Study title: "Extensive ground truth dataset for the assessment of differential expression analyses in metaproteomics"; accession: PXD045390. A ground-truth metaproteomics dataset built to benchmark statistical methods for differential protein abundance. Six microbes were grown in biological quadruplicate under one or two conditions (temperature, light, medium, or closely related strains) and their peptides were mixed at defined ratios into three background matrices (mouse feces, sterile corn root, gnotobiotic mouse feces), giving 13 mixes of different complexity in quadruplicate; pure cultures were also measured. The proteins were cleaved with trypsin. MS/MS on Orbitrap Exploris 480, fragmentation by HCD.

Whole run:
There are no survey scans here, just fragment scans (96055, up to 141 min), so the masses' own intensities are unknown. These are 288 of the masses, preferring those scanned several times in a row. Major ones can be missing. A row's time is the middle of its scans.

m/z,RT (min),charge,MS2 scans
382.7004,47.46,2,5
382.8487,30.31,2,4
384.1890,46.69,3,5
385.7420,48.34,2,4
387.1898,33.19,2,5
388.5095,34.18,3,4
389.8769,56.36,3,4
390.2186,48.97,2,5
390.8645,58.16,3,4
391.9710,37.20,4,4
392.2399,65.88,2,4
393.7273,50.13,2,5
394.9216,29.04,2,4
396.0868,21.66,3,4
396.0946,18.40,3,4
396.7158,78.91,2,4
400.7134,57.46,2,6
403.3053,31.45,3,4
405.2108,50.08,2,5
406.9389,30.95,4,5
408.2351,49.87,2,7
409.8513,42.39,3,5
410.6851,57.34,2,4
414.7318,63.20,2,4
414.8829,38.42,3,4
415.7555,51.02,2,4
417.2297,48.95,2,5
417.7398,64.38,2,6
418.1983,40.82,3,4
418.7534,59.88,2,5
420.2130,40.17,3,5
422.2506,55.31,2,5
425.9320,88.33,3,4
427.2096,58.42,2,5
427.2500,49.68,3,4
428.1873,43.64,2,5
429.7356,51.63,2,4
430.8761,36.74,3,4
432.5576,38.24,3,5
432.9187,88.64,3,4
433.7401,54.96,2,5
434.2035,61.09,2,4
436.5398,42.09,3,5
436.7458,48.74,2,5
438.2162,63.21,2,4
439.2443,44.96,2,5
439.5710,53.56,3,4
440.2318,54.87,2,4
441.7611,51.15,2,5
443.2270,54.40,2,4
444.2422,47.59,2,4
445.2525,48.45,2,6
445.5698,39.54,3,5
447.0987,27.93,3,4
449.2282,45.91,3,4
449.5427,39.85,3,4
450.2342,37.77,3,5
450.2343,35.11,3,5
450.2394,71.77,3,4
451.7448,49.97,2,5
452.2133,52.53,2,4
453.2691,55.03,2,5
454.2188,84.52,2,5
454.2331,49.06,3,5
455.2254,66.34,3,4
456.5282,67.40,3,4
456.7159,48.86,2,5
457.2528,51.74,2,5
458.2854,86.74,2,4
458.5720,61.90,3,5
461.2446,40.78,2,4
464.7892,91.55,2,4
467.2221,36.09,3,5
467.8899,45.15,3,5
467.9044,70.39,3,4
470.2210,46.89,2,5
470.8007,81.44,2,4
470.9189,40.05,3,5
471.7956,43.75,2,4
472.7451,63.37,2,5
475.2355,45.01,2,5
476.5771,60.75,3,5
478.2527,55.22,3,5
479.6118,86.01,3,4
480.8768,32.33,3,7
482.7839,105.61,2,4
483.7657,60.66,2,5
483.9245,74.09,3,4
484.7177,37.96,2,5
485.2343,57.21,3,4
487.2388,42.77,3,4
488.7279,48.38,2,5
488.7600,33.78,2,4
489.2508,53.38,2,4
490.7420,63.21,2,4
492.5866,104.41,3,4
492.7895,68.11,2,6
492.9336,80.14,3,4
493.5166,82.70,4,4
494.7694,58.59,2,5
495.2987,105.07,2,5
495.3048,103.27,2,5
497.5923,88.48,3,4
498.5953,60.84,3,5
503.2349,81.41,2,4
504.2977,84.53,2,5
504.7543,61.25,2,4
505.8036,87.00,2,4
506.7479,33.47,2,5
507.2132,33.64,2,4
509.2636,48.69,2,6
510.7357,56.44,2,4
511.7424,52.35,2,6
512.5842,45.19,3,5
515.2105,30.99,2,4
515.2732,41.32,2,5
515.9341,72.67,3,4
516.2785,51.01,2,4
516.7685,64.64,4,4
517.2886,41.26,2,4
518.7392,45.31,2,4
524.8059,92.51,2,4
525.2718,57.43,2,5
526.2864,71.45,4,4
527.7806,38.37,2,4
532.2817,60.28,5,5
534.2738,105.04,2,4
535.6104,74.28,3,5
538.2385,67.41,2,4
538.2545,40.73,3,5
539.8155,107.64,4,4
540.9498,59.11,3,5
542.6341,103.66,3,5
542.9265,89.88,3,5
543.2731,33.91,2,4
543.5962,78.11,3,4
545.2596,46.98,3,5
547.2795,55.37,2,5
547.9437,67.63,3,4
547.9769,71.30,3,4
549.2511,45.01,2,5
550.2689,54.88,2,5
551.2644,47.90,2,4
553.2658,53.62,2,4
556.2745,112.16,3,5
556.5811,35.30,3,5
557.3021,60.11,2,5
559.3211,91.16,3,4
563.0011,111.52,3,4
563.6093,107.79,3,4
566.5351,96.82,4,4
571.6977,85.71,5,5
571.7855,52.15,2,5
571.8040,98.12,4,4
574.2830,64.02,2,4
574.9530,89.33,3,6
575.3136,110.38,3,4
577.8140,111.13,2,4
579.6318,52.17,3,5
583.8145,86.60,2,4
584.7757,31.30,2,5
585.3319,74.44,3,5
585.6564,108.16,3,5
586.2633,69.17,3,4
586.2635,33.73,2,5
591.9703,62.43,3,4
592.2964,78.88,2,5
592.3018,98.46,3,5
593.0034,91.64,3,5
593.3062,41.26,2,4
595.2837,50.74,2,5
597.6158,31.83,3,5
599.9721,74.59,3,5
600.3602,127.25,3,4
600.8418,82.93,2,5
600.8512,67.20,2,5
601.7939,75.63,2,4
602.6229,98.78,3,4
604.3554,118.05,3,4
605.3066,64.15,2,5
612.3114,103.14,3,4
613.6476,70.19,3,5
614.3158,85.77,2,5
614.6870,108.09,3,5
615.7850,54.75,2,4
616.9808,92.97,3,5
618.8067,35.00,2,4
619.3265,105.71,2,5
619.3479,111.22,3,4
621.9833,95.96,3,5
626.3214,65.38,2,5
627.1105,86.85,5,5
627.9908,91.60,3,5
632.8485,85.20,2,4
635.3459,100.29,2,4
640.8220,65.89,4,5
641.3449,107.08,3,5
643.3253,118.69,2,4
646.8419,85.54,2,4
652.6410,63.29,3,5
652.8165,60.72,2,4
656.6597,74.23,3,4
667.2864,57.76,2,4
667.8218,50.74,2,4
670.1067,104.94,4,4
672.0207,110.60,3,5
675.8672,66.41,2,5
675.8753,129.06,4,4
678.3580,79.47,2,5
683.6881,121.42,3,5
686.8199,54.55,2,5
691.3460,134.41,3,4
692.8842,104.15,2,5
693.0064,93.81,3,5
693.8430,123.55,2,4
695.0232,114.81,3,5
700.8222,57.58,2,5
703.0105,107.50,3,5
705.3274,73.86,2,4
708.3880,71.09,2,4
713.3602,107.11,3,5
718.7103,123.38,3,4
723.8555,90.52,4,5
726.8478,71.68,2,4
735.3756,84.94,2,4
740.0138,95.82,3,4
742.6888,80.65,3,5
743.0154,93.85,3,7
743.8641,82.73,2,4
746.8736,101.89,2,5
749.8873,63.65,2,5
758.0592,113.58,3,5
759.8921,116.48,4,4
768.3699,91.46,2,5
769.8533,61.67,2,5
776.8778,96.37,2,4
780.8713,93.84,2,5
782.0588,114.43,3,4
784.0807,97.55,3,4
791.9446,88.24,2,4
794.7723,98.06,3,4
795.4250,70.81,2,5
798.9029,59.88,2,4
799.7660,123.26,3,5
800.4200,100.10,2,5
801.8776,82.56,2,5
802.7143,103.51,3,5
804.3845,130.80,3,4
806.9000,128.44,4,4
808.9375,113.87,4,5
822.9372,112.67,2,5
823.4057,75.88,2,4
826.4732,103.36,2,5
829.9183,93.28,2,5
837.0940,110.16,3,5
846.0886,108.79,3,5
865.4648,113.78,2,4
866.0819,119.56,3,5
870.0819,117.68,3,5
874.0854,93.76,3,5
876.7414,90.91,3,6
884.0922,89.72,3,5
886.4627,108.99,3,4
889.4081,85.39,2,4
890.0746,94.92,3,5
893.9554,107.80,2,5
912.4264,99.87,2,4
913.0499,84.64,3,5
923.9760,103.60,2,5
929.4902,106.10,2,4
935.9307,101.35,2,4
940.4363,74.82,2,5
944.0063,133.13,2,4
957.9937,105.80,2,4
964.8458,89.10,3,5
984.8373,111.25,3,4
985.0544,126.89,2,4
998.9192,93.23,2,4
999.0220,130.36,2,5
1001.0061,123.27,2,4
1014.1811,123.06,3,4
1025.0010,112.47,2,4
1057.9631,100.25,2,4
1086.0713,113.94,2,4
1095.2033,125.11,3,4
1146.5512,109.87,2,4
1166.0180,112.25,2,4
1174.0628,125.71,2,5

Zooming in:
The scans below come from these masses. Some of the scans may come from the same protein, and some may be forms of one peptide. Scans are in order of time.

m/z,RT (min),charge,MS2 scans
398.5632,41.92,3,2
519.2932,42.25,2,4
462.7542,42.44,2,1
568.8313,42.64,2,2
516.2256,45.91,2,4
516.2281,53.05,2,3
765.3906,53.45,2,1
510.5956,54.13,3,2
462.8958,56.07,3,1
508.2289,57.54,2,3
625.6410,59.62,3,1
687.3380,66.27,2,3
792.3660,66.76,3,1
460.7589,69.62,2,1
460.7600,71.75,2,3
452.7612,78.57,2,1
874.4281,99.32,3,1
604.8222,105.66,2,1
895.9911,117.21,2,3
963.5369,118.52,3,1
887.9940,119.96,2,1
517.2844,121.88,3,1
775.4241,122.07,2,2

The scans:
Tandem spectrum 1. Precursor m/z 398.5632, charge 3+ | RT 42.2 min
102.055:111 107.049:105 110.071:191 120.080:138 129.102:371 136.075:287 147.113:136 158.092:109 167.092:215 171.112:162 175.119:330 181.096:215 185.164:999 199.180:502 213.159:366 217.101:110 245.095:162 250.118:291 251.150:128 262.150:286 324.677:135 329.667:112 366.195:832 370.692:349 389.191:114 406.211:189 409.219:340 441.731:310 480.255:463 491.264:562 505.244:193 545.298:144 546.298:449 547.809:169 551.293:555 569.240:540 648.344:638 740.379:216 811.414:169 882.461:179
Interpreted peaks:
* 175.12 = y1 +R
* 546.30 = y5
* 740.38 = y6 +H[Carbamidomethyl]
* 370.69 = y6(2+)
* 811.41 = y7 +A
* 406.21 = y7(2+)
* 882.46 = y8 +A
* 441.73 = y8(2+)
* 491.26 = y9(2+) +V
* 547.81 = y10(2+) +L
* 213.16 = b2 +VL
* 158.09 = y1-17
* 185.16 = a2
* 110.07 = Imm-H
First choice: VLVAAH[Carbamidomethyl]GNSLR, 0.75; something unlisted, 0.25

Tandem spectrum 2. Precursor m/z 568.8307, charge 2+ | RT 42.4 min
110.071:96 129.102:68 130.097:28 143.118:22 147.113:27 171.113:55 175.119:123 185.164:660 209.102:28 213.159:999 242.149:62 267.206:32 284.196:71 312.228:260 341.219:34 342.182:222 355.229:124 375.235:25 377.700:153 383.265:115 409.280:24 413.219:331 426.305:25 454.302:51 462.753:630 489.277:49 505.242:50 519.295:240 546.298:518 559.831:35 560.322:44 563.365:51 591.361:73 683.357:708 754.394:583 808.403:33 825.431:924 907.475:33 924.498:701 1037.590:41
Interpreted peaks:
* 175.12 = y1 +R
* 375.24 = y3 +SL
* 489.28 = y4 +N
* 546.30 = y5 +G
* 683.36 = y6 +H
* 342.18 = y6(2+)
* 754.39 = y7 +A
* 377.70 = y7(2+)
* 825.43 = y8 +A
* 413.22 = y8(2+)
* 924.50 = y9 +V
* 462.75 = y9(2+)
* 1037.59 = y10 +L
* 519.30 = y10(2+)
* 213.16 = b2 +VL
* 312.23 = b3 +V
* 383.27 = b4 +A
* 454.30 = b5 +A
* 591.36 = b6 +H
* 808.40 = y8-17
* 907.48 = y9-17
* 185.16 = a2
* 426.31 = a5
* 563.37 = a6
* 143.12 = internal VA-28
* 171.11 = internal VA
* 209.10 = internal AH
* 242.15 = internal VAA
* 284.20 = internal LVA
* 110.07 = Imm-H
First choice: VLVAAHGNSLR, 0.99

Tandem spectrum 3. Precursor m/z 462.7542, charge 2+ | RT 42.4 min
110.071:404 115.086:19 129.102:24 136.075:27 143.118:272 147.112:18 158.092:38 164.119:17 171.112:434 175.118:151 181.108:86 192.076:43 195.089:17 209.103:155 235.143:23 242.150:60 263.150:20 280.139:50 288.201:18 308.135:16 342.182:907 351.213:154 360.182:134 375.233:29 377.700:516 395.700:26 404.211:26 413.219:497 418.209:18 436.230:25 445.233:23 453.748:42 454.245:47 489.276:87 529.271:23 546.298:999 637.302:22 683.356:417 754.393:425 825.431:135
Relative to scan 2, this peptide measures about 212.15 Da lighter. Recurring here: that scan's y4, y5, y6, y6(2+), y7, y7(2+), y8 and y8(2+). Moved by the same mass: that scan's b4 to 171.11 (b2 here), b5 to 242.15 (b3 here).
Interpreted peaks:
* 175.12 = y1 +R
* 288.20 = y2 +L
* 375.23 = y3 +S
* 489.28 = y4 +N
* 546.30 = y5 +G
* 683.36 = y6 +H
* 342.18 = y6(2+)
* 754.39 = y7 +A
* 377.70 = y7(2+)
* 825.43 = y8 +A
* 413.22 = y8(2+)
* 171.11 = b2 +VA
* 242.15 = b3 +A
* 436.23 = b5 +HG
* 637.30 = b7 +NS
* 158.09 = y1-17
* 529.27 = y5-17
* 404.21 = y8-18(2+)
* 143.12 = a2
* 453.75 = precursor-18(2+)
* 181.11 = internal AH-28
* 209.10 = internal AH
* 280.14 = internal AAH
* 110.07 = Imm-H
First choice: VAAHGNSLR, 0.99

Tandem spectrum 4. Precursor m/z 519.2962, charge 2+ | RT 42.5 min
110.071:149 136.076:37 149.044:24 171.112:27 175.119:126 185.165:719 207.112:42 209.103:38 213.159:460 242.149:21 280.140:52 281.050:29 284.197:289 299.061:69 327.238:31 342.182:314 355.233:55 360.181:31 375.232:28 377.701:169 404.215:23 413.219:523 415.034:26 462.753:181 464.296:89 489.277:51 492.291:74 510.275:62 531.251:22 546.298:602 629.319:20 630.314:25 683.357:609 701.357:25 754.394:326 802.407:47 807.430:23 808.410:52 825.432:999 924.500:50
Compared with scan 2, this peptide measures about 99.07 Da lighter. The peaks in common include that scan's y6, y6(2+), y7, y7(2+), y8, y8(2+), y9 and y9(2+). Shifted by that mass: scan 2's b3 to 213.16 (b2 here), b4 to 284.20 (b3 here), b5 to 355.23 (b4 here), b6 to 492.29 (b5 here).
Interpreted peaks:
* 175.12 = y1 +R
* 375.23 = y3 +SL
* 489.28 = y4 +N
* 546.30 = y5 +G
* 683.36 = y6 +H
* 342.18 = y6(2+)
* 754.39 = y7 +A
* 377.70 = y7(2+)
* 825.43 = y8 +A
* 413.22 = y8(2+)
* 924.50 = y9 +V
* 462.75 = y9(2+)
* 213.16 = b2 +LV
* 284.20 = b3 +A
* 355.23 = b4 +A
* 492.29 = b5 +H
* 808.41 = y8-17
* 404.22 = y8-18(2+)
* 185.17 = a2
* 327.24 = a4
* 464.30 = a5
* 171.11 = internal VA
* 209.10 = internal AH
* 242.15 = internal VAA
* 280.14 = internal AAH
* 110.07 = Imm-H
First choice: LVAAHGNSLR, 0.99

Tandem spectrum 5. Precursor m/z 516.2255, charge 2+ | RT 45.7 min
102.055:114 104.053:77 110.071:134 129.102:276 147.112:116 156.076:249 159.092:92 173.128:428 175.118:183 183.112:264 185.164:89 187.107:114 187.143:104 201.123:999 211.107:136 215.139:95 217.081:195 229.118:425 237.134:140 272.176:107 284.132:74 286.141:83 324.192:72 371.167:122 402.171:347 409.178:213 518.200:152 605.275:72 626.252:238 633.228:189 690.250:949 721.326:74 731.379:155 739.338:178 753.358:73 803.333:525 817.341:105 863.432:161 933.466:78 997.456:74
Interpreted peaks:
* 156.08 = y1 +H
* 284.13 = y3 +GA
* 371.17 = y4 +S
* 518.20 = y5 +M[Oxidation]
* 633.23 = y6 +D
* 690.25 = y7 +G
* 803.33 = y8 +L
* 402.17 = y8(2+)
* 229.12 = b2 +EV
* 626.25 = y7-64
* 739.34 = y8-64
* 211.11 = b2-18
* 324.19 = b3-18
* 102.06 = a1
* 201.12 = a2
* 286.14 = internal LGD
* 104.05 = Imm-M
* 110.07 = Imm-H
First choice: EVLGDM[Oxidation]SGAH, 0.99

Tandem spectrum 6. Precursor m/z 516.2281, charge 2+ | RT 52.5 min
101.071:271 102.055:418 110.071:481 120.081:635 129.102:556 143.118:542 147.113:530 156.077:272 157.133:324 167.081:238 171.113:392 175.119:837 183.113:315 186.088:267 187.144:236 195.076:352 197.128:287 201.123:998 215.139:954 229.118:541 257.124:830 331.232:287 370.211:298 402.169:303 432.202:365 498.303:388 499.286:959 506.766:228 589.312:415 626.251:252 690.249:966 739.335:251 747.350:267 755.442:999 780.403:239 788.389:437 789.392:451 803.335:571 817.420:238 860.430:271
Same precursor as scan 5, but 7 min later. Recurring here: that scan's b2, y1, y7, y8 and y8(2+).
Interpreted peaks:
* 156.08 = y1 +H
* 690.25 = y7
* 803.34 = y8 +L
* 402.17 = y8(2+)
* 229.12 = b2 +EV
* 626.25 = y7-64
* 739.34 = y8-64
* 102.06 = a1
* 201.12 = a2
* 110.07 = Imm-H
First choice: EVLGDM[Oxidation]SGAH, 0.90

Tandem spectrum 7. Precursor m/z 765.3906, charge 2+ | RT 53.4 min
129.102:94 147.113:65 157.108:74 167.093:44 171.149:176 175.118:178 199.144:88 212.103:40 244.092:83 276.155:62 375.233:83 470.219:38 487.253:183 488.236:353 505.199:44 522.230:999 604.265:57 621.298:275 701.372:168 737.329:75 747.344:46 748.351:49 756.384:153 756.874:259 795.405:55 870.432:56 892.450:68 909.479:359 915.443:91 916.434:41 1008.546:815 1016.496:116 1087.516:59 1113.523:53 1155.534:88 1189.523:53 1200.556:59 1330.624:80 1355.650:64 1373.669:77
Interpreted peaks:
* 175.12 = y1 +R
* 375.23 = y3 +SL
* 909.48 = y9
* 1008.55 = y10 +V
* 1373.67 = y13 +SYD
* 522.23 = b4
* 621.30 = b5 +V
* 1155.53 = b11
* 1355.65 = b13 +SL
* 157.11 = y1-18
* 487.25 = y4-17
* 795.41 = y8-17
* 892.45 = y9-17
* 505.20 = b4-17
* 604.27 = b5-17
* 756.38 = precursor-18(2+)
* 756.87 = precursor-17(2+)
* 212.10 = internal PGG
* 244.09 = internal GGE
First choice: RSYDVPPPGGESLR, 0.90

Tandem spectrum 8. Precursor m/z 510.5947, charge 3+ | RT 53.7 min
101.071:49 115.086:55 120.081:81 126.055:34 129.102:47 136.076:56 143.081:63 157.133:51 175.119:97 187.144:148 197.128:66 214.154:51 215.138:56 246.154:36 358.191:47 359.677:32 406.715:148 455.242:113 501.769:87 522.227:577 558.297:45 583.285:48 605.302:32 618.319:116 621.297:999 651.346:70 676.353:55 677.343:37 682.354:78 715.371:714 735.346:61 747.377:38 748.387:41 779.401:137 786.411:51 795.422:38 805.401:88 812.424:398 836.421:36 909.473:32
The same neutral mass as scan 7, in a different charge state and at about the same time. Recurring here: scan 7's b4, b5, y1 and y9.
Interpreted peaks:
* 175.12 = y1 +R
* 618.32 = y6
* 715.37 = y7 +P
* 358.19 = y7(2+)
* 812.42 = y8 +P
* 406.72 = y8(2+)
* 909.47 = y9 +P
* 455.24 = y9(2+)
* 522.23 = b4
* 621.30 = b5 +V
* 359.68 = b6(2+) +P
* 197.13 = internal VP
* 136.08 = Imm-Y
First choice: RSYDVPPPGGESLR, 0.90

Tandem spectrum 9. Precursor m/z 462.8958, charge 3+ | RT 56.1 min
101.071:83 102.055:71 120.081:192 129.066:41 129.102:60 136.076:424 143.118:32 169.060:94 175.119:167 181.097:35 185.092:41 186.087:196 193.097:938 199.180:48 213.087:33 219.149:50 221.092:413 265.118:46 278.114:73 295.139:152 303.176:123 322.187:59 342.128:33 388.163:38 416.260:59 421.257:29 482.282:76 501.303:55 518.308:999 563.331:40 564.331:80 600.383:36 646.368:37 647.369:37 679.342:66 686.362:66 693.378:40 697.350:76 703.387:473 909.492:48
Interpreted peaks:
* 175.12 = y1 +R
* 482.28 = y4 +GLH
* 909.49 = y9
* 186.09 = b2 +GQ
* 169.06 = b2-17
* 101.07 = Imm-Q
* 102.06 = Imm-E
* 136.08 = Imm-Y
First choice: GQYEAGDALGLHR, 0.90
Probable second peptide in the scan: GYGQPVFR, charge 2, m/z 462.24; its peaks: b2 221.09, b3 278.11, y2 322.19, y3 421.26, y4 518.31, y5 646.37, y6 703.39

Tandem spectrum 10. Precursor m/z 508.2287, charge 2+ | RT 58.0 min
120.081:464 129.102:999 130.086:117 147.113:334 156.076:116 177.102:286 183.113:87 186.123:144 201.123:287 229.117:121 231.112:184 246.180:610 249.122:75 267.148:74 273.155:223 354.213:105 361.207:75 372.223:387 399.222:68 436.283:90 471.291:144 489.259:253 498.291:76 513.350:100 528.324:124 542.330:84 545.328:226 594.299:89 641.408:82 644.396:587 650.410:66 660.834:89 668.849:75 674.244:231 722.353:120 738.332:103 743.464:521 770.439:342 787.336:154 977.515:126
Against scan 5, this peptide measures about 15.99 Da lighter. Shared peaks include scan 5's b2 and y1. Shifted by that mass: scan 5's y8 to 787.34.
Interpreted peaks:
* 156.08 = y1 +H
* 787.34 = y8
* 229.12 = b2 +EV
* 399.22 = b4 +LG
* 201.12 = a2
First choice: EVLGDMSGAH, 0.90

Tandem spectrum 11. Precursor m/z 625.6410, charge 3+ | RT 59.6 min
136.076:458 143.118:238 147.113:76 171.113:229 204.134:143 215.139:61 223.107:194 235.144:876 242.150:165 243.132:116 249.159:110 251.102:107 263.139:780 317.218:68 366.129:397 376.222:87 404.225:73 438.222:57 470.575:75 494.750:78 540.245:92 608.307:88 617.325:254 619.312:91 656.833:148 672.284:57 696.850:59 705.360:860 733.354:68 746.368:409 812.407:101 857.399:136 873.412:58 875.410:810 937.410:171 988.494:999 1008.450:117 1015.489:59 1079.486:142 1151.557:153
Interpreted peaks:
* 404.23 = y4
* 608.31 = y12(2+)
* 656.83 = y13(2+) +P
* 705.36 = y14(2+) +P
* 812.41 = y16(2+) +DV
* 251.10 = b2 +SY
* 366.13 = b3 +D
* 696.85 = y14-17(2+)
* 223.11 = a2
* 136.08 = Imm-Y
First choice: SYDVPPPGGESLRDTGAR picked at isotope +1, 0.90

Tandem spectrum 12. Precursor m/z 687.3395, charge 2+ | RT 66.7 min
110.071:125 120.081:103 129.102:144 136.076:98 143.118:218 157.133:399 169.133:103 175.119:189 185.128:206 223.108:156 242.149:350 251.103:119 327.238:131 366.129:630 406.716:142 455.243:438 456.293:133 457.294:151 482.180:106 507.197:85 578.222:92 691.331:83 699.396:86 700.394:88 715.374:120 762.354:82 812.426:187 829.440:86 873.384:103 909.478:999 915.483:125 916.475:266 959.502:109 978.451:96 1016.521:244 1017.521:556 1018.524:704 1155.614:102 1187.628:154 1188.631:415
Compared with scan 8, the neutral mass is about 156.10 Da lighter. The peaks in common include that scan's y1, y7, y8, y8(2+), y9 and y9(2+). Shifted by that mass: scan 8's b4 to 366.13 (b3 here).
Interpreted peaks:
* 175.12 = y1 +R
* 715.37 = y7
* 812.43 = y8 +P
* 406.72 = y8(2+)
* 909.48 = y9 +P
* 455.24 = y9(2+)
* 251.10 = b2 +SY
* 366.13 = b3 +D
* 223.11 = a2
* 136.08 = Imm-Y
First choice: SYDVPPPGGESLR, 0.99

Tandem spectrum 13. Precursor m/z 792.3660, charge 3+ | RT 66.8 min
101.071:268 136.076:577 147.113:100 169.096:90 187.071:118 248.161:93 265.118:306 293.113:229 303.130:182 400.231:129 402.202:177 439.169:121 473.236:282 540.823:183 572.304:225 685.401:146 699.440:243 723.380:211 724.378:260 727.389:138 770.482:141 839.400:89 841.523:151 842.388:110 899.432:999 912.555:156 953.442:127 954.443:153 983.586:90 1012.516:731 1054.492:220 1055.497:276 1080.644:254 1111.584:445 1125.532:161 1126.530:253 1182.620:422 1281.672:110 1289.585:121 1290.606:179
Interpreted peaks: none
First choice: unidentified
Some peaks fit a peptide that may have been co-isolated: SSQVAVLGDVNNPQR, charge 2, m/z 792.41; its peaks: b3 303.13, y3 400.23, b4 402.20, b5 473.24, b6 572.30, y6 727.39, y8 899.43, y9 1012.52, y10 1111.58, y11 1182.62

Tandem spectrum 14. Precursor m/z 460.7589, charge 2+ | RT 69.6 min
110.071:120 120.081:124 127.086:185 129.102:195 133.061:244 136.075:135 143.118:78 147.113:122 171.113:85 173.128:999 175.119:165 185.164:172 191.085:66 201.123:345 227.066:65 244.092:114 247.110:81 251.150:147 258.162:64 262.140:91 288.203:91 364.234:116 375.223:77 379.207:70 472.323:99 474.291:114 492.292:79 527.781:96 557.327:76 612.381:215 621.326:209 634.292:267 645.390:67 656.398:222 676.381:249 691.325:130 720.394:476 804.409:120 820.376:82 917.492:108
Interpreted peaks:
* 147.11 = y1 +K
* 262.14 = y2 +D
* 375.22 = y3 +L
* 474.29 = y4 +V
* 621.33 = y5 +M[Oxidation]
* 720.39 = y6 +V
* 201.12 = b2 +SL
* 129.10 = y1-18
* 557.33 = y5-64
* 656.40 = y6-64
* 173.13 = a2
First choice: SLVM[Oxidation]VLDK, 0.99

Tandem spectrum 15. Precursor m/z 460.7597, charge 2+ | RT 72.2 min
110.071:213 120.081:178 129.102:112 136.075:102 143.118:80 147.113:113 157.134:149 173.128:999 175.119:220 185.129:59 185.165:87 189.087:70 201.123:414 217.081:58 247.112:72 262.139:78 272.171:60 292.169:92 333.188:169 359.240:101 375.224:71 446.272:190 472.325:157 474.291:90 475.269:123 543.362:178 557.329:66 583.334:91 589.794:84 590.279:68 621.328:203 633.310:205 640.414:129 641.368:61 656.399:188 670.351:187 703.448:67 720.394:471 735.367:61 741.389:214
The same precursor as scan 14, but 3 min later. Shared peaks include that scan's b2, y1, y2, y3, y4, y5 and y6.
Interpreted peaks:
* 147.11 = y1 +K
* 262.14 = y2 +D
* 375.22 = y3 +L
* 474.29 = y4 +V
* 621.33 = y5 +M[Oxidation]
* 720.39 = y6 +V
* 201.12 = b2 +SL
* 129.10 = y1-18
* 557.33 = y5-64
* 656.40 = y6-64
* 641.37 = b6-18
* 173.13 = a2
First choice: SLVM[Oxidation]VLDK, 0.99
Probable second peptide in the scan: VALRDDAPALALR, charge 3, m/z 460.94; its peaks: y1 175.12, y3 359.24, y4 472.33, y5 543.36, y6 640.41, b6 670.35, b7 741.39

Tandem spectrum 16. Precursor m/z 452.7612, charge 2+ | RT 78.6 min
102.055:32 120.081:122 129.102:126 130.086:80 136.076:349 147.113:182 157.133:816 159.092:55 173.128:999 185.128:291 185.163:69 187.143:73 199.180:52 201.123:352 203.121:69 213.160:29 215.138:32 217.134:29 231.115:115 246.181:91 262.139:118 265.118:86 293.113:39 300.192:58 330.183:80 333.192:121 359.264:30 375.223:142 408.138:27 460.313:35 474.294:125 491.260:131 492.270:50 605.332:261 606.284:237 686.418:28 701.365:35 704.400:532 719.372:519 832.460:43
Compared with scan 14, this peptide measures about 16.00 Da lighter. Recurring here: scan 14's b2, y1, y2, y3 and y4. Moved by the same mass: scan 14's y5 to 605.33, y6 to 704.40.
Interpreted peaks:
* 147.11 = y1 +K
* 262.14 = y2 +D
* 375.22 = y3 +L
* 474.29 = y4 +V
* 605.33 = y5 +M
* 704.40 = y6 +V
* 201.12 = b2 +SL
* 300.19 = b3 +V
* 129.10 = y1-18
* 130.09 = y1-17
* 173.13 = a2
* 185.16 = internal LV-28
* 203.12 = internal VM-28
* 213.16 = internal LV
* 231.12 = internal VM
* 330.18 = internal VMV
First choice: SLVMVLDK, 0.99
Probable second peptide in the scan: ALLDGTWK, charge 2, m/z 452.25; its peaks: b2 185.13, y2 333.19, y4 491.26, y5 606.28, y6 719.37, y7 832.46

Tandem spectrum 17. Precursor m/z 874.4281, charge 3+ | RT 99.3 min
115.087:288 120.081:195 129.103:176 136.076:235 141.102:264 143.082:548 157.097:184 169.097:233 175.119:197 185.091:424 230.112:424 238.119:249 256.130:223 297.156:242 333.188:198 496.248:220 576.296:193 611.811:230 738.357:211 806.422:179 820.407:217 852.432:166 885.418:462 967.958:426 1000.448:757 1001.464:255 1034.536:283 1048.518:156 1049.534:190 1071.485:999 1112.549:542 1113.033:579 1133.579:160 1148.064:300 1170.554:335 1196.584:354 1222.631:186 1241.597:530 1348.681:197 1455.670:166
Interpreted peaks: none
First choice: no confident match

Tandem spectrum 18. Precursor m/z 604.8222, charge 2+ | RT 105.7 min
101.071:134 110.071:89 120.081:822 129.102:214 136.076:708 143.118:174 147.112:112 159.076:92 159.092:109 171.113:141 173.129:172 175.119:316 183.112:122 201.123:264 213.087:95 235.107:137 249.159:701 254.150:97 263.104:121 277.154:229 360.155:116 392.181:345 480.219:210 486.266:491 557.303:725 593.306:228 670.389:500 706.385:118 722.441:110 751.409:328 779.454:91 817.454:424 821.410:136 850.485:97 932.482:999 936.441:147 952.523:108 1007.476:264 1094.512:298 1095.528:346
Interpreted peaks:
* 175.12 = y1 +R
* 486.27 = y4 +PVD
* 557.30 = y5 +A
* 670.39 = y6 +L
* 817.45 = y7 +F
* 932.48 = y8 +D
* 277.15 = b2 +LY
* 392.18 = b3 +D
* 249.16 = a2
* 235.11 = internal DF-28
* 263.10 = internal DF
* 120.08 = Imm-F
* 136.08 = Imm-Y
First choice: LYDFLAPVDR, 0.99

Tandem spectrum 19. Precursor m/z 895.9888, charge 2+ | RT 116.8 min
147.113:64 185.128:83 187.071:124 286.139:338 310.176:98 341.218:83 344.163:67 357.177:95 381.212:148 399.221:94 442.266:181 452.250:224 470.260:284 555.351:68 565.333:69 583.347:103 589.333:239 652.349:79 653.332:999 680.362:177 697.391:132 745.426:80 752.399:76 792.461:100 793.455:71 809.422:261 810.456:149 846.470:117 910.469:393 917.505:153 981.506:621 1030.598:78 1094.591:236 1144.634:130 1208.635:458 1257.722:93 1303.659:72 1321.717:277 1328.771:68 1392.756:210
Interpreted peaks:
* 147.11 = y1 +K
* 310.18 = y2 +Y
* 653.33 = y5 +PM[Oxidation]V
* 752.40 = y6 +V
* 809.42 = y7 +G
* 910.47 = y8 +T
* 981.51 = y9 +A
* 1094.59 = y10 +L
* 1208.64 = y11 +N
* 1321.72 = y12 +L
* 1392.76 = y13 +A
* 187.07 = b2 +EG
* 286.14 = b3 +V
* 399.22 = b4 +L
* 470.26 = b5 +A
* 583.35 = b6 +L
* 697.39 = b7 +N
* 589.33 = y5-64
* 745.43 = y7-64
* 846.47 = y8-64
* 917.51 = y9-64
* 1030.60 = y10-64
* 1144.63 = y11-64
* 1257.72 = y12-64
* 381.21 = b4-18
* 452.25 = b5-18
* 565.33 = b6-18
* 680.36 = b7-17
* 792.46 = b8-18
* 442.27 = a5
* 555.35 = a6
* 185.13 = internal LA
* 341.22 = internal LNL
* 344.16 = internal VPM[Oxidation]
First choice: EGVLALNLATGVPM[Oxidation]VYK, 0.99

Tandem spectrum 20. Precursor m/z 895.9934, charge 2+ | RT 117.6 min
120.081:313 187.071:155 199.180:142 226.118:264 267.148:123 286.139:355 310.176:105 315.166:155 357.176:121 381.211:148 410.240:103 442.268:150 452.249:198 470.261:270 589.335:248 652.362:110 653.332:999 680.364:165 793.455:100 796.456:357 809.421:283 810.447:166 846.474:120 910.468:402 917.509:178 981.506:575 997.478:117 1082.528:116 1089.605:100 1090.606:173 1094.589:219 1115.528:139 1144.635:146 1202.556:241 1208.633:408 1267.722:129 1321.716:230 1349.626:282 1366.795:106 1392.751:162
The same precursor as scan 19. The peaks in common include scan 19's y5, y7, y8, y9, y10, y11, y12 and y13.
Interpreted peaks:
* 310.18 = y2 +YK
* 653.33 = y5 +PM[Oxidation]V
* 809.42 = y7 +GV
* 910.47 = y8 +T
* 981.51 = y9 +A
* 1094.59 = y10 +L
* 1208.63 = y11 +N
* 1321.72 = y12 +L
* 1392.75 = y13 +A
* 187.07 = b2 +EG
* 286.14 = b3 +V
* 470.26 = b5 +LA
* 589.34 = y5-64
* 846.47 = y8-64
* 917.51 = y9-64
* 1144.64 = y11-64
* 652.36 = y12-18(2+)
* 381.21 = b4-18
* 452.25 = b5-18
* 680.36 = b7-17
* 442.27 = a5
First choice: EGVLALNLATGVPM[Oxidation]VYK, 0.99

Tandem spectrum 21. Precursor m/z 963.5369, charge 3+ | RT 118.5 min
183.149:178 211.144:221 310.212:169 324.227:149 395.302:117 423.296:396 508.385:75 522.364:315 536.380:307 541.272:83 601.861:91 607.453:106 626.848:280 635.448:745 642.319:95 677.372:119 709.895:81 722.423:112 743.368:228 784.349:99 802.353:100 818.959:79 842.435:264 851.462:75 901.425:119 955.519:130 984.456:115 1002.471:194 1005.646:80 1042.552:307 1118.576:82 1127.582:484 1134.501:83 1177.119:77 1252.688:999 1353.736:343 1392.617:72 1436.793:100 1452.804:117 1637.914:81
Interpreted peaks:
* 541.27 = y5
* 642.32 = y6 +T
* 743.37 = y7 +T
* 842.44 = y8 +V
* 955.52 = y9 +I
* 1042.55 = y10 +S
* 1252.69 = y12 +PI
* 626.85 = y12(2+)
* 1353.74 = y13 +T
* 677.37 = y13(2+)
* 1452.80 = y14 +V
* 1127.58 = y23(2+)
* 1177.12 = y24(2+) +V
* 211.14 = b2 +LP
* 324.23 = b3 +L
* 423.30 = b4 +V
* 536.38 = b5 +L
* 635.45 = b6 +V
* 1436.79 = b15
* 1118.58 = y23-18(2+)
* 183.15 = a2
* 395.30 = a4
* 508.39 = a5
* 607.45 = a6
* 310.21 = internal PLV
* 522.36 = internal PLVLV
First choice: LPLVLVPTTAGTGSEVTPISIVTTGAHEK, 0.99

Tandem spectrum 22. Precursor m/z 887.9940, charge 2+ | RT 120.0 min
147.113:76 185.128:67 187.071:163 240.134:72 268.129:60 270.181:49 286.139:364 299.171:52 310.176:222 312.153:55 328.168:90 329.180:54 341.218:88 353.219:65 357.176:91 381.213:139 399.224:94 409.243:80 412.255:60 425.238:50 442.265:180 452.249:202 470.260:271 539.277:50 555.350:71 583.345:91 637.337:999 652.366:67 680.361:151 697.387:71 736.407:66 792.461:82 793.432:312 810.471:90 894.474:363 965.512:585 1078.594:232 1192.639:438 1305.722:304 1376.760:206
Compared with scan 19, this peptide measures about 15.99 Da lighter. Shared peaks include scan 19's b2, b3, b4, b5, b6, b7, y1 and y2. Shifted by that mass: scan 19's y5 to 637.34, y6 to 736.41, y7 to 793.43, y8 to 894.47, y9 to 965.51.
Interpreted peaks:
* 147.11 = y1 +K
* 310.18 = y2 +Y
* 409.24 = y3 +V
* 637.34 = y5 +PM
* 736.41 = y6 +V
* 793.43 = y7 +G
* 894.47 = y8 +T
* 965.51 = y9 +A
* 1078.59 = y10 +L
* 1192.64 = y11 +N
* 1305.72 = y12 +L
* 1376.76 = y13 +A
* 187.07 = b2 +EG
* 286.14 = b3 +V
* 399.22 = b4 +L
* 470.26 = b5 +A
* 583.35 = b6 +L
* 697.39 = b7 +N
* 810.47 = b8 +L
* 268.13 = b3-18
* 381.21 = b4-18
* 452.25 = b5-18
* 680.36 = b7-17
* 792.46 = b8-18
* 442.27 = a5
* 555.35 = a6
* 185.13 = internal LA
* 270.18 = internal GVL
* 299.17 = internal ALN
* 328.17 = internal VPM
* 329.18 = internal ATGV
* 341.22 = internal LNL
* 412.26 = internal LALN
First choice: EGVLALNLATGVPMVYK, 0.99

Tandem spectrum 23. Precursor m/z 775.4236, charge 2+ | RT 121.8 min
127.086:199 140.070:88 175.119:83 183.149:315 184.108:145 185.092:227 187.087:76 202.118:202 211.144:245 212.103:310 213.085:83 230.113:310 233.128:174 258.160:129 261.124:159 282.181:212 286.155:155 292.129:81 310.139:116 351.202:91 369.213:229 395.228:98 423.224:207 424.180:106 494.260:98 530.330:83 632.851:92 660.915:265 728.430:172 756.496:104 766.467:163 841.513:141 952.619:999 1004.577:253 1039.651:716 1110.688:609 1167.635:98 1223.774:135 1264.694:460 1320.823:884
Interpreted peaks:
* 175.12 = y1 +R
* 728.43 = y6
* 841.51 = y7 +L
* 1004.58 = y8 +Y
* 1167.64 = y9 +Y
* 1264.69 = y10 +P
* 632.85 = y10(2+)
* 286.16 = b2 +VW
* 258.16 = a2
First choice: VWPYYLTEILPR, 0.99
Probable second peptide in the scan: QTPLASPVLIELLR, charge 2, m/z 775.47; its peaks: b2 230.11, y4 530.33, y6 756.50, y8 952.62, y9 1039.65, y10 1110.69, y11 1223.77, y12 1320.82

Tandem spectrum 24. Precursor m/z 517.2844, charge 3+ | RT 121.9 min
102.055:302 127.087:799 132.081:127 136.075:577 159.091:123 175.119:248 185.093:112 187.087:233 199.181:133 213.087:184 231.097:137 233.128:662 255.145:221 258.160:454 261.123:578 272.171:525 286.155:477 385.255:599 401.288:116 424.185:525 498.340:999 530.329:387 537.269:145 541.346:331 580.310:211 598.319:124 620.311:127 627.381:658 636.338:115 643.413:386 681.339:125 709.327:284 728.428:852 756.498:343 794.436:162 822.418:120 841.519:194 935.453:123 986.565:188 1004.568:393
The same neutral mass as scan 23, at another charge and at about the same time. Recurring here: scan 23's b2, y1, y6, y7 and y8.
Interpreted peaks:
* 175.12 = y1 +R
* 272.17 = y2 +P
* 385.26 = y3 +L
* 498.34 = y4 +I
* 627.38 = y5 +E
* 728.43 = y6 +T
* 841.52 = y7 +L
* 1004.57 = y8 +Y
* 286.16 = b2 +VW
* 709.33 = b5 +PYY
* 822.42 = b6 +L
* 255.15 = y2-17
* 986.57 = y8-18
* 258.16 = a2
* 681.34 = a5
* 213.09 = internal TE-18
* 231.10 = internal TE
* 233.13 = internal PY-28
* 261.12 = internal PY
* 424.19 = internal PYY
* 537.27 = internal PYYL
* 102.06 = Imm-E
* 136.08 = Imm-Y
* 159.09 = Imm-W
First choice: VWPYYLTEILPR, 0.99
Probable second peptide in the scan: QTPLASPVLIELLR, charge 3, m/z 517.31; its peaks: y3 401.29, y4 530.33, b6 598.32, y5 643.41, y6 756.50, b8 794.44

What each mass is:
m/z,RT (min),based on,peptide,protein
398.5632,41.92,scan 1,VLVAAH[Carbamidomethyl]GNSLR (uncertain),"gpmA, if the peptide is right"
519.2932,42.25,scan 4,LVAAHGNSLR,gpmA
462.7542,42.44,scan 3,VAAHGNSLR,gpmA
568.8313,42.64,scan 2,VLVAAHGNSLR,gpmA
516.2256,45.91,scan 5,EVLGDM[Oxidation]SGAH,gpmA
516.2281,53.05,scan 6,EVLGDM[Oxidation]SGAH,gpmA
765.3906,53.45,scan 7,RSYDVPPPGGESLR,gpmA
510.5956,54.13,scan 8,RSYDVPPPGGESLR,gpmA
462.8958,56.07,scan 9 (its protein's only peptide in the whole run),GQYEAGDALGLHR,Transmembrane permease component of ABC transporter (Q1MFN1) (rests on one peptide)
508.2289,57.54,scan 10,EVLGDMSGAH,gpmA
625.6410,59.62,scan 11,SYDVPPPGGESLRDTGAR picked at isotope +1,gpmA
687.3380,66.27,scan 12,SYDVPPPGGESLR,gpmA
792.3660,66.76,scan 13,not assigned,-
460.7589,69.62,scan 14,SLVM[Oxidation]VLDK,gpmA
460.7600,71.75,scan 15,SLVM[Oxidation]VLDK,gpmA
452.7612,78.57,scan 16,SLVMVLDK,gpmA
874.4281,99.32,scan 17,not assigned,-
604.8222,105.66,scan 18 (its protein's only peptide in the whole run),LYDFLAPVDR,Type II toxin-antitoxin system RelE/ParE family toxin (Q1M3E0) (rests on one peptide)
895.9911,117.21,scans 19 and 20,EGVLALNLATGVPM[Oxidation]VYK,gpmA
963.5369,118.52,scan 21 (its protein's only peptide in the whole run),LPLVLVPTTAGTGSEVTPISIVTTGAHEK,Alcohol dehydrogenase 2 (Q1M425) (rests on one peptide)
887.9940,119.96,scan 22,EGVLALNLATGVPMVYK,gpmA
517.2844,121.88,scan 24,VWPYYLTEILPR,gpmA
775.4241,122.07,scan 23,VWPYYLTEILPR,gpmA

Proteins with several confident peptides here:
- Scans 2, 3, 4, 5, 6, 7, 8, 10, 11, 12, 14, 15, 16, 19, 20, 22, 23 and 24: 10 peptides of 2,3-bisphosphoglycerate-dependent phosphoglycerate mutase (gpmA, Q1MMY4, Rhizobium johnstonii). These scans cover residues 116-146, 153-171, 175-191 and 202-211 of its 211 residues. Scan 1 may belong here too.